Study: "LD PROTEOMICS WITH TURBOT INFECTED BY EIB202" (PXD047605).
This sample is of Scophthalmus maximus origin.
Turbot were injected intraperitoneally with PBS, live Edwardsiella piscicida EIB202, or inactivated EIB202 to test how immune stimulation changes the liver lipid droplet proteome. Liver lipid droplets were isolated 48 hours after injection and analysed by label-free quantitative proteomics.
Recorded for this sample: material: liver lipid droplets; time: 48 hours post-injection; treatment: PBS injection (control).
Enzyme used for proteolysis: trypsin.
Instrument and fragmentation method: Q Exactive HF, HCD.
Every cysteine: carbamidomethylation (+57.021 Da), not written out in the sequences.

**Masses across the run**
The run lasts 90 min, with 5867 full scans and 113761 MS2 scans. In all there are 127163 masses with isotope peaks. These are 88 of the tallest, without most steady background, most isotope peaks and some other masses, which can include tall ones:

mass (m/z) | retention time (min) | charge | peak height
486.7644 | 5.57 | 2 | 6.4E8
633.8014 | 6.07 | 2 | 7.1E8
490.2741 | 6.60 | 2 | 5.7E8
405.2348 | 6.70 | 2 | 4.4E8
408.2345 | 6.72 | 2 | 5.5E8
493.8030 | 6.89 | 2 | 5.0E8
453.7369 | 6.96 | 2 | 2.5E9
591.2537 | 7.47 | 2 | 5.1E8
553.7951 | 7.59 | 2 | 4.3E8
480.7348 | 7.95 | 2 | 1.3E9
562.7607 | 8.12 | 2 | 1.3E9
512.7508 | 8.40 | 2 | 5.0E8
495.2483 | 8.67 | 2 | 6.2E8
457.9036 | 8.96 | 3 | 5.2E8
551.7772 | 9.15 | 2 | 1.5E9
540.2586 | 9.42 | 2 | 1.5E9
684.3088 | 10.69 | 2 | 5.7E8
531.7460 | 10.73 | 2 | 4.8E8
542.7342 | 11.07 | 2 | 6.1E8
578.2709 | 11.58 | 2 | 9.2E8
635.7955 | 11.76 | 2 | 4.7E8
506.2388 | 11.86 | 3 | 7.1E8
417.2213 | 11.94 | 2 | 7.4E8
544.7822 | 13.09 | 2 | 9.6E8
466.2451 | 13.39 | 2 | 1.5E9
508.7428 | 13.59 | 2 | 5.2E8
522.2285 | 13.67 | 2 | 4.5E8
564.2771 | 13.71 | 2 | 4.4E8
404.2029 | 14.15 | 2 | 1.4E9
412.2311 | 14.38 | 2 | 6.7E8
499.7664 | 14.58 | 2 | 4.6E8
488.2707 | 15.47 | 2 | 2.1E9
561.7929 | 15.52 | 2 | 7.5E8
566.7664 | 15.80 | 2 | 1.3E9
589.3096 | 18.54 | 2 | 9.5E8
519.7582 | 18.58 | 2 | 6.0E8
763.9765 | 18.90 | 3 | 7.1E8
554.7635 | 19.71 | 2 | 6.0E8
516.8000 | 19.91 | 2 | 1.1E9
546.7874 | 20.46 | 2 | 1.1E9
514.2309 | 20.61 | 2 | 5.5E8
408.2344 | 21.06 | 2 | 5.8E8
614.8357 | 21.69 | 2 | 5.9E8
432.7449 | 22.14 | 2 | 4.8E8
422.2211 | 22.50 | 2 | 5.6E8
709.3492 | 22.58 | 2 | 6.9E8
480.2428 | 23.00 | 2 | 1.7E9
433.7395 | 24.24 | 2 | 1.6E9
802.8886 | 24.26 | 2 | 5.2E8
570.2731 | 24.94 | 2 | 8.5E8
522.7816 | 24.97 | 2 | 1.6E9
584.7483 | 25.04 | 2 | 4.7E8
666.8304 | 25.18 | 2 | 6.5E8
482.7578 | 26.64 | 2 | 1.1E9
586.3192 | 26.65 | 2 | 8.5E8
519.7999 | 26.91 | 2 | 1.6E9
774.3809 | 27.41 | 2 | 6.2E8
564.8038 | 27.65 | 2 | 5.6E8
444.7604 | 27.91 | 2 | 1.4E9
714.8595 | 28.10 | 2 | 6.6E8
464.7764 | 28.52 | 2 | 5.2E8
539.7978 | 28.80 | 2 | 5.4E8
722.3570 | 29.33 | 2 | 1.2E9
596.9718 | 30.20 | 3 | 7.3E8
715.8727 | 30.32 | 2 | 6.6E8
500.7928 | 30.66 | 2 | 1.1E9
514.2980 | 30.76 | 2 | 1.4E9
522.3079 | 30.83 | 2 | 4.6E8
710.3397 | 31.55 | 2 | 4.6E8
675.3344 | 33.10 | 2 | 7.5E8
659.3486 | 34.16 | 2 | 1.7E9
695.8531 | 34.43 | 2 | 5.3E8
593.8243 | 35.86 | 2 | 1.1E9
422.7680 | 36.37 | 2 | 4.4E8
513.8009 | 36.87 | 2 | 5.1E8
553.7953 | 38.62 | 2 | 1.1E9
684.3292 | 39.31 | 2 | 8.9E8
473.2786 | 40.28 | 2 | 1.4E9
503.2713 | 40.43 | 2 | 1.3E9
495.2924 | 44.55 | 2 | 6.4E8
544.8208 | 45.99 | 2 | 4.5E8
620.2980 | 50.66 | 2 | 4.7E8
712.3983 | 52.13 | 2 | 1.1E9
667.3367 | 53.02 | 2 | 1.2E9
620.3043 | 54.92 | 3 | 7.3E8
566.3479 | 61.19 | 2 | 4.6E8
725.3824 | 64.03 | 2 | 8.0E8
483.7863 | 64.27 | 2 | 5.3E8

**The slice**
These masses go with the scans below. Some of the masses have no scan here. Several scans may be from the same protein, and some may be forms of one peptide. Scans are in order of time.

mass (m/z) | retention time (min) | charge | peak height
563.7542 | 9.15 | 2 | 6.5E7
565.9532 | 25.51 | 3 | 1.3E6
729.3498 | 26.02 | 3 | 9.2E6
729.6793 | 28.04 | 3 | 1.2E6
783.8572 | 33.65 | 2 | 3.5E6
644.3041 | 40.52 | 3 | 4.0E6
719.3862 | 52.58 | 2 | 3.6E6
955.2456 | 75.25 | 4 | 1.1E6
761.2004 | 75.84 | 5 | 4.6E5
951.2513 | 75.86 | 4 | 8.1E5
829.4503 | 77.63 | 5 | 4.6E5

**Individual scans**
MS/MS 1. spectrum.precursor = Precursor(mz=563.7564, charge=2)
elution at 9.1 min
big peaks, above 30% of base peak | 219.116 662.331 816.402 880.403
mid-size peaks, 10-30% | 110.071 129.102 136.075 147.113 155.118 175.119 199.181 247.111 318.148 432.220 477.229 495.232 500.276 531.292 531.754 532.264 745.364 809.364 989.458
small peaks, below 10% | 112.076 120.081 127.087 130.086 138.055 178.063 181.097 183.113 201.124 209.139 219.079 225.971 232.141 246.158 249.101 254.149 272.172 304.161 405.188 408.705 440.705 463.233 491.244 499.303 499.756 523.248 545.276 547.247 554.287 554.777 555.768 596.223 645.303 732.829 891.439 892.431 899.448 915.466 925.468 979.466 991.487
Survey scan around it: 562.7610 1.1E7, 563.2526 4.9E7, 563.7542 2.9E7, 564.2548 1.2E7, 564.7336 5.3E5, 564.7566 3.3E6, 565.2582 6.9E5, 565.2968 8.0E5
Possible peptides:
- M(ox)VAM(ox)MVQER	99%
Ions assigned: y1 at 175.12, b2-CH4SO at 183.11, int. AM(ox) at 219.08, a2 at 219.12, b2 at 247.11, b3-CH4SO at 254.15, y2 at 304.16, b3 at 318.15, y6++ at 405.19, y7-CH4SO++ at 408.71, y3 at 432.22, y7++ at 440.71, y4 at 531.29, prec-CH4SO++ at 531.75, b5 at 596.22, y5-NH3 at 645.30, y5 at 662.33, y6-CH4SO at 745.36, y6 at 809.36, y7-CH4SO at 816.40, y7 at 880.40, y8-CH4SO at 915.47, y8 at 979.47

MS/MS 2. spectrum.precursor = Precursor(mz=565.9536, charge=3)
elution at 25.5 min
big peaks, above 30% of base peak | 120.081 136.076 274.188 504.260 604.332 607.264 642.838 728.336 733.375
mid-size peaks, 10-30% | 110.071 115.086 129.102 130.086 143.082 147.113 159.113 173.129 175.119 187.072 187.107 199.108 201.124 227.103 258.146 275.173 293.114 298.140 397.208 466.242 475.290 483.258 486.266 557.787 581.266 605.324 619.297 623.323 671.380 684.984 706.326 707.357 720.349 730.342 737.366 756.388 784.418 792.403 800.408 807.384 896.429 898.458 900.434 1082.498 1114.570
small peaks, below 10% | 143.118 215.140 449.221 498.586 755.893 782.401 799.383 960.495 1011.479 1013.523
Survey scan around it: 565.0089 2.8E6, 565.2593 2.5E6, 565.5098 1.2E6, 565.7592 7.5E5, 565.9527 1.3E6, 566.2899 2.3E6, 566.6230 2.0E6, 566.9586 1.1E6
Possible peptides:
- VTQATLGEYEETVQK	99%
Ions assigned: y1-H2O at 129.10, y1-NH3 at 130.09, immonium Y at 136.08, y1 at 147.11, a2 at 173.13, b2 at 201.12, y2-NH3 at 258.15, y2 at 275.17, y4 at 475.29, b5-H2O at 483.26, y5 at 604.33, b7 at 671.38, y6 at 733.38, b8-H2O at 782.40, b8 at 800.41, y7 at 896.43, y9 at 1082.50

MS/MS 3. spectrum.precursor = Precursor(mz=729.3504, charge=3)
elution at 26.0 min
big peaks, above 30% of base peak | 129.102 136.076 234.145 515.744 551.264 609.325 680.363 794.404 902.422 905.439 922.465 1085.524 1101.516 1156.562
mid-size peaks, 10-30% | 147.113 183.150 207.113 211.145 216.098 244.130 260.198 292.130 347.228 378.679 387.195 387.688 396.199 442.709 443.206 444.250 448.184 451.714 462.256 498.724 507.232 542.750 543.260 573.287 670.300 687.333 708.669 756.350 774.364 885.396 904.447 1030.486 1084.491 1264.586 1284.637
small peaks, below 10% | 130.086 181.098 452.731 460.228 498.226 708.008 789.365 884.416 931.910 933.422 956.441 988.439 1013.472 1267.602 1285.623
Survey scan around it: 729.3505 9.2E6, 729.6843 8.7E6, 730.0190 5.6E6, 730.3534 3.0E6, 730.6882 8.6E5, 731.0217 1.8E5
Possible peptides:
- KDTVENSQQAYQNAFDISK	99%
Ions assigned: y1-H2O at 129.10, y1-NH3 at 130.09, immonium Y at 136.08, y1 at 147.11, int. SQ at 216.10, y2 at 234.15, b2 at 244.13, int. YQ at 292.13, y3 at 347.23, b7-H2O++ at 378.68, b7++ at 387.69, b8-H2O++ at 442.71, b8-NH3++ at 443.21, b4 at 444.25, int. NAFD at 448.18, b8++ at 451.71, y8-H2O++ at 452.73, y4 at 462.26, b9-NH3++ at 507.23, b9++ at 515.74, b10-NH3++ at 542.75, b10++ at 551.26, b5 at 573.29, y5 at 609.33, b6-NH3 at 670.30, y6 at 680.36, b6 at 687.33, b7-H2O at 756.35, b7 at 774.36, b14++ at 789.37, y7 at 794.40, b8-H2O at 884.42, b8-NH3 at 885.40, b8 at 902.42, y8-H2O at 904.45, y8-NH3 at 905.44, y8 at 922.47, b9 at 1030.49, b10-NH3 at 1084.49, y9 at 1085.52, b10 at 1101.52, y10 at 1156.56, b11 at 1264.59, y11-NH3 at 1267.60, y11 at 1284.64

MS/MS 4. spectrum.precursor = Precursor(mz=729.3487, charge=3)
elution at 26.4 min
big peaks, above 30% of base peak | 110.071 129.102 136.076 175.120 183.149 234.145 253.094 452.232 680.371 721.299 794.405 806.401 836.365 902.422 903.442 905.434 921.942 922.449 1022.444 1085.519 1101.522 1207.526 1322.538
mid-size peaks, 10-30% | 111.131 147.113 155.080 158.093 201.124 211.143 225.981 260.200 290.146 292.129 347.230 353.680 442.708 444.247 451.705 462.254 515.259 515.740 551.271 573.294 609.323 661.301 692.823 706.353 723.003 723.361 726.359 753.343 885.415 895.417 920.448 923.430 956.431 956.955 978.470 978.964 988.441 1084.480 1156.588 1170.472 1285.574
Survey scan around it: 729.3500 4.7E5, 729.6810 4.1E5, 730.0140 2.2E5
Same precursor as scan 3 and at about the same time. Recurring here: scan 3's y2, y3, y4, y5, y6, y7, y8 and y9.
Possible peptides:
- KDTVENSQQAYQNAFDISK	99%
Ions assigned: y1-H2O at 129.10, immonium Y at 136.08, y1 at 147.11, y2 at 234.15, y3 at 347.23, b8-H2O++ at 442.71, b4 at 444.25, y4 at 462.25, b9++ at 515.74, b10++ at 551.27, b5 at 573.29, y5 at 609.32, y6 at 680.37, prec-H2O+++ at 723.36, y7 at 794.41, b8 at 902.42, y8-NH3 at 905.43, y8 at 922.45, b10-NH3 at 1084.48, y9 at 1085.52, b10 at 1101.52

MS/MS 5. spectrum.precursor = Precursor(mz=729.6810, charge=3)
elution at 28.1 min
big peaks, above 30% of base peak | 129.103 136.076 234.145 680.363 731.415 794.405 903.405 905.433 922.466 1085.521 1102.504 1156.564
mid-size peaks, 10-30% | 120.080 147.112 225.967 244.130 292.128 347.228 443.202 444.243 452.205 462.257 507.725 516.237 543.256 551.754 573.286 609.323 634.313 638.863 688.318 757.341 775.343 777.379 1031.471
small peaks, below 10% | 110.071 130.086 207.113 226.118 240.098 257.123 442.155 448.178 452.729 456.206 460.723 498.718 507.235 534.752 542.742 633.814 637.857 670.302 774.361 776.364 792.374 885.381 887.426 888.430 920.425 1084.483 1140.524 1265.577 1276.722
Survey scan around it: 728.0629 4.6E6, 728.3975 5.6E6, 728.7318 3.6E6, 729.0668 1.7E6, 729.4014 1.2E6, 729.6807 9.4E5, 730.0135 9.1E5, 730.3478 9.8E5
Compared with scan 3, the neutral mass is about 0.99 Da heavier. The peaks in common include that scan's y3, y4, y5, y6, y7, y8, y9 and y10. Moved by the same mass, divided by the ion's charge: scan 3's b6 to 688.32, b7 to 775.34, b8 to 903.41, b8++ to 452.21, b9 to 1031.47.
Possible peptides:
- KDTVEN(deam)SQQAYQNAFDISK	98%
Ions assigned: immonium F at 120.08, y1-H2O at 129.10, y1-NH3 at 130.09, immonium Y at 136.08, y1 at 147.11, b2-H2O at 226.12, y2 at 234.15, b2 at 244.13, int. QQ at 257.12, int. YQ at 292.13, y3 at 347.23, b8-H2O++ at 443.20, b4 at 444.24, b8++ at 452.21, y8-H2O++ at 452.73, y4 at 462.26, b9-H2O++ at 507.24, b9-NH3++ at 507.73, b9++ at 516.24, y9-NH3++ at 534.75, b10-H2O++ at 542.74, y9++ at 543.26, b10++ at 551.75, b5 at 573.29, y5 at 609.32, y11-H2O++ at 633.81, y11-NH3++ at 634.31, b6-H2O at 670.30, y6 at 680.36, b6 at 688.32, b7-H2O at 757.34, b7 at 775.34, y7-NH3 at 777.38, y7 at 794.41, b8-H2O at 885.38, b8 at 903.41, y8-NH3 at 905.43, y8 at 922.47, b9 at 1031.47, b10-H2O at 1084.48, y9 at 1085.52, b10 at 1102.50, y10 at 1156.56, b11 at 1265.58

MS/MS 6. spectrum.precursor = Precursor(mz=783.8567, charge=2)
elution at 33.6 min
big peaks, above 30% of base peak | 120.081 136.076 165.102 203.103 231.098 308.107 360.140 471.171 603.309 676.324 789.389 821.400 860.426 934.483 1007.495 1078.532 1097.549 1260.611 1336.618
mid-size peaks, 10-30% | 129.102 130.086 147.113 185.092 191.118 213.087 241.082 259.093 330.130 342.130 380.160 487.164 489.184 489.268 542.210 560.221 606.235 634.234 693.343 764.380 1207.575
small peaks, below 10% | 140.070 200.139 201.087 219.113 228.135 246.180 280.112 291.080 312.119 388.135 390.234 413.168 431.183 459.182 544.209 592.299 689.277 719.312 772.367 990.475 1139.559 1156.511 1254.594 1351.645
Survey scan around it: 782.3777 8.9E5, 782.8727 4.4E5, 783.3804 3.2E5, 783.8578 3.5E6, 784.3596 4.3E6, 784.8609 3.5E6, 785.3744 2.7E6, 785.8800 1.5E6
Possible peptides:
- TEEEAFAWNNEVK	99%
Ions assigned: immonium F at 120.08, y1-H2O at 129.10, y1-NH3 at 130.09, y1 at 147.11, int. AF-CO at 191.12, int. EA at 201.09, a2 at 203.10, b2-H2O at 213.09, int. AF at 219.11, b2 at 231.10, int. EE-H2O at 241.08, y2 at 246.18, int. EE at 259.09, int. EEA-H2O at 312.12, int. EEA at 330.13, b3-H2O at 342.13, b3 at 360.14, int. EEE at 388.14, b4-H2O at 471.17, b4 at 489.18, y4 at 489.27, b5-H2O at 542.21, b5 at 560.22, y5 at 603.31, b6-H2O at 689.28, y6-NH3 at 772.37, y6 at 789.39, y7 at 860.43, y8-NH3 at 990.48, y8 at 1007.50, y9 at 1078.53, y10 at 1207.58, y11 at 1336.62
Likely co-fragmented peptide: FCYYIGATSDAATK [z=2] - b2 at 308.11, y4 at 390.23, b4 at 634.23, y7 at 693.34, y8 at 764.38, y9 at 821.40, y10 at 934.48, y11 at 1097.55, y12 at 1260.61

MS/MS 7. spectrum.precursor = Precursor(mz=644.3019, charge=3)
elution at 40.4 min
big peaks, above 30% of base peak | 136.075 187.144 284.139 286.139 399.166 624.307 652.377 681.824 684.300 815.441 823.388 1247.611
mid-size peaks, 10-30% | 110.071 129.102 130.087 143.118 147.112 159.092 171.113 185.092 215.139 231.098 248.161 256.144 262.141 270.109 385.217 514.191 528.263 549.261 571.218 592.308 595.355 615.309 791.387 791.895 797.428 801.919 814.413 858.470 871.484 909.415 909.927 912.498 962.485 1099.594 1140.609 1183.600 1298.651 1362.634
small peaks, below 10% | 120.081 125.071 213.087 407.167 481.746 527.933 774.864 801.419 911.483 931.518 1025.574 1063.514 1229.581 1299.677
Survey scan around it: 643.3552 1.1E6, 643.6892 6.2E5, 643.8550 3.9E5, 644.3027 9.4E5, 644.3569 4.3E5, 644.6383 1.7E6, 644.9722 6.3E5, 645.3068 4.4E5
Possible peptides:
- IGDPWDPSTM(ox)YGPLHTK	90%
Ions assigned: immonium H at 110.07, y1-H2O at 129.10, y1-NH3 at 130.09, immonium Y at 136.08, a2 at 143.12, y1 at 147.11, immonium W at 159.09, b2 at 171.11, int. PS at 185.09, int. DP at 213.09, y2 at 248.16, int. PW-CO at 256.14, int. GDP at 270.11, int. PW at 284.14, b3 at 286.14, y3 at 385.22, int. DPW at 399.17, y8++ at 481.75, int. DPWD at 514.19, y14+++ at 549.26, y11-CH4SO++ at 592.31, y5 at 595.36, y11-H2O++ at 615.31, y11++ at 624.31, y6 at 652.38, y12++ at 681.82, b6 at 684.30, y13++ at 774.86, y14-CH4SO++ at 791.39, y14-CH4SO++ 13C at 791.90, y7-H2O at 797.43, y7 at 815.44, y14++ at 823.39, y16++ at 909.42, y8 at 962.49, y9 at 1063.51, y11 at 1247.61, y12 at 1362.63

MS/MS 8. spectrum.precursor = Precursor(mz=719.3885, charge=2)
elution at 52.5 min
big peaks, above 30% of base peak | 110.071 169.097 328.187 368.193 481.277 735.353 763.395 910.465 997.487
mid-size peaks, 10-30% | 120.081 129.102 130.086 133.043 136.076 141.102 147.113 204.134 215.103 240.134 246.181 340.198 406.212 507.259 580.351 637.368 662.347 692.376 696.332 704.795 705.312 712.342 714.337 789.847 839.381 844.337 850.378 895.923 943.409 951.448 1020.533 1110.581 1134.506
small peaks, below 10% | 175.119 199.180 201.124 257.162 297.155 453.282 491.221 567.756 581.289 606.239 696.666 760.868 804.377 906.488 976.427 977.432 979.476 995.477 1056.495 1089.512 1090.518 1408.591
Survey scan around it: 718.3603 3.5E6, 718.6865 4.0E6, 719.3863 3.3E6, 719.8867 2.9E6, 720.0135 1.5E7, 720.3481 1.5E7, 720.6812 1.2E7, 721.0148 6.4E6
Possible peptides:
- VDLLSFTGSTNVGK	90%
Ions assigned: immonium F at 120.08, y1-H2O at 129.10, y1-NH3 at 130.09, y1 at 147.11, y2 at 204.13, b2 at 215.10, b3 at 328.19, y7 at 662.35, y8 at 763.40, y9 at 910.47, y10-H2O at 979.48, y10 at 997.49, y11 at 1110.58

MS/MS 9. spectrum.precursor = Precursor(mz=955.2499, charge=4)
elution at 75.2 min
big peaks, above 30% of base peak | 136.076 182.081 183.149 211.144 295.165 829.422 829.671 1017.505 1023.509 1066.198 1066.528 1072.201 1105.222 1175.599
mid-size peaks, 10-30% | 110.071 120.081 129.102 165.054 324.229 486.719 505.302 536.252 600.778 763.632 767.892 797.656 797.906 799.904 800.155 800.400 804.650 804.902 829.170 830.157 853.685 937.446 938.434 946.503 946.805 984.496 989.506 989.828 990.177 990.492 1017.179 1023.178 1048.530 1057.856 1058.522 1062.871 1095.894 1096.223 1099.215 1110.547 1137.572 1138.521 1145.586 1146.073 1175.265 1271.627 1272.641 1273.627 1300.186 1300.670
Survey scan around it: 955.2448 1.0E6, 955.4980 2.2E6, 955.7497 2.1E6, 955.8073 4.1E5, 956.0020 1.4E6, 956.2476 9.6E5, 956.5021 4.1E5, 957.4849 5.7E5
Possible peptides:
- VM(ox)DRPGHYVEPTIITGLAHDAPIVHTETFVPILY	50%
- VMDRP(ox)GHYVEPTIITGLAHDAPIVHTETFVPILY	40%
Ions assigned for the leading candidate: immonium H at 110.07, immonium F at 120.08, immonium Y at 136.08, y1 at 182.08, y2 at 295.17, int. PIL at 324.23, b8++ at 486.72, y4 at 505.30, b9++ at 536.25, b10++ at 600.78, b26+++ at 946.50, b27+++ at 989.51, b28+++ at 1023.18, b28+++ 13C at 1023.51, b29+++ at 1072.20, b30+++ at 1105.22, b31+++ at 1137.57, b21++ at 1145.59, b32+++ at 1175.27, b32+++ 13C at 1175.60, b24++ at 1300.19, y11-H2O at 1300.67

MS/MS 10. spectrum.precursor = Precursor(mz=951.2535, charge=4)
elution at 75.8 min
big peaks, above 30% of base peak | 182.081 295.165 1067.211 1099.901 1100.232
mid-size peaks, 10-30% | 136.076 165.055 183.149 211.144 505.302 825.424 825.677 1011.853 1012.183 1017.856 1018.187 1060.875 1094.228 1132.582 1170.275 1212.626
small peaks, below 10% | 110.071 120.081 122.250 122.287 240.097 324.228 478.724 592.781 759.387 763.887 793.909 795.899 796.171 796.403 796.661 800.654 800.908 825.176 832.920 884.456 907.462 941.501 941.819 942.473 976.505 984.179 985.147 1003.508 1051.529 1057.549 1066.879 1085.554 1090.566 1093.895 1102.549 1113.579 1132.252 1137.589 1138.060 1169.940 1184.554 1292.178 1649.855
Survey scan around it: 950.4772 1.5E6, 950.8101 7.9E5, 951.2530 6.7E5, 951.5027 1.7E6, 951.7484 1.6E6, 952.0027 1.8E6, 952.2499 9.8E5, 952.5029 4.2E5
Possible peptides:
- VMDRPGHYVEPTIITGLAHDAPIVHTETFVPILY	90%
Ions assigned: immonium H at 110.07, immonium F at 120.08, immonium Y at 136.08, y1 at 182.08, y2 at 295.17, int. PIL at 324.23, b8++ at 478.72, y4 at 505.30, b10++ at 592.78, b14-H2O++ at 795.90, b14-NH3++ at 796.40, b25+++ at 907.46, b27+++ at 984.18, b28+++ at 1017.86, b28+++ 13C at 1018.19, b29+++ at 1066.88, b30+++ at 1099.90, b30+++ 13C at 1100.23, b31+++ at 1132.25, b31+++ 13C at 1132.58, b21++ at 1137.59, b32+++ at 1169.94, b32+++ 13C at 1170.28, b10 at 1184.55, b24++ at 1292.18

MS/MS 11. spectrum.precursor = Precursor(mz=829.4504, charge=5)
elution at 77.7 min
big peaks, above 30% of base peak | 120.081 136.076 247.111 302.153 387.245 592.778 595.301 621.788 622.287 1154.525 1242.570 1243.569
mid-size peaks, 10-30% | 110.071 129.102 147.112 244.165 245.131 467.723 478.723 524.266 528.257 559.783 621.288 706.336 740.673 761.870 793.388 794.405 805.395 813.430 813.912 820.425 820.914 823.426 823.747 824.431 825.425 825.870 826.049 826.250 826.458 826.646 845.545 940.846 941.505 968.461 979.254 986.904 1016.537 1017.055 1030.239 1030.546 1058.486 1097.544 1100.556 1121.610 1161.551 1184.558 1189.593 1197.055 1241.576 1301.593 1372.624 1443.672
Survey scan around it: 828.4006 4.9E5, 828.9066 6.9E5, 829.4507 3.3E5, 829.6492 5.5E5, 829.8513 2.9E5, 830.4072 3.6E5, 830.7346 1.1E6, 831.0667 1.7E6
Possible peptides:
- VMDRPGHYVEPTIITGLAHDAPIVHTETFVPILYVLK selected as M+1	60%
Ions assigned: immonium H at 110.07, immonium F at 120.08, y1-H2O at 129.10, immonium Y at 136.08, y1 at 147.11, b8++ at 478.72, b9++ at 528.26, b10++ at 592.78, b7 at 793.39, y7 at 845.55, y27+++ at 986.90, b10 at 1184.56

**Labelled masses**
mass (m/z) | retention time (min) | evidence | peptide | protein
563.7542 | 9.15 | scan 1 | M(ox)VAM(ox)MVQER | Alpha-aminoadipic semialdehyde dehydrogenase (A0A2U9C4C9)
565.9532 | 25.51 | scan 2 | VTQATLGEYEETVQK | Alpha-aminoadipic semialdehyde dehydrogenase (A0A2U9C4C9)
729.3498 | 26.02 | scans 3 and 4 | KDTVENSQQAYQNAFDISK | ywhaba
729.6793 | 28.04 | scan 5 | KDTVEN(deam)SQQAYQNAFDISK | ywhaba
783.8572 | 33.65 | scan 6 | TEEEAFAWNNEVK | Alpha-aminoadipic semialdehyde dehydrogenase (A0A2U9C4C9)
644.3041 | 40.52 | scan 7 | IGDPWDPSTM(ox)YGPLHTK | Alpha-aminoadipic semialdehyde dehydrogenase (A0A2U9C4C9)
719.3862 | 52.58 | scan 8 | VDLLSFTGSTNVGK | Alpha-aminoadipic semialdehyde dehydrogenase (A0A2U9C4C9)
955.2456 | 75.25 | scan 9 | VM(ox)DRPGHYVEPTIITGLAHDAPIVHTETFVPILY (site uncertain) | Alpha-aminoadipic semialdehyde dehydrogenase (A0A2U9C4C9)
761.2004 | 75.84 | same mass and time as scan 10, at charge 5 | VMDRPGHYVEPTIITGLAHDAPIVHTETFVPILY | Alpha-aminoadipic semialdehyde dehydrogenase (A0A2U9C4C9)
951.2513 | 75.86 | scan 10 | VMDRPGHYVEPTIITGLAHDAPIVHTETFVPILY | Alpha-aminoadipic semialdehyde dehydrogenase (A0A2U9C4C9)
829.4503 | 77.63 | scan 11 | VMDRPGHYVEPTIITGLAHDAPIVHTETFVPILYVLK selected as M+1 (uncertain) | Alpha-aminoadipic semialdehyde dehydrogenase (A0A2U9C4C9), if the peptide is right

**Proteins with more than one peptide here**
- Scans 1, 2, 6, 7, 8, 9 and 10: 6 peptides of Alpha-aminoadipic semialdehyde dehydrogenase (F2P81_005622, A0A2U9C4C9). These scans cover residues 83-97, 270-292, 362-378, 404-437 and 443-455 of its 542 residues. Scan 11 may belong here too.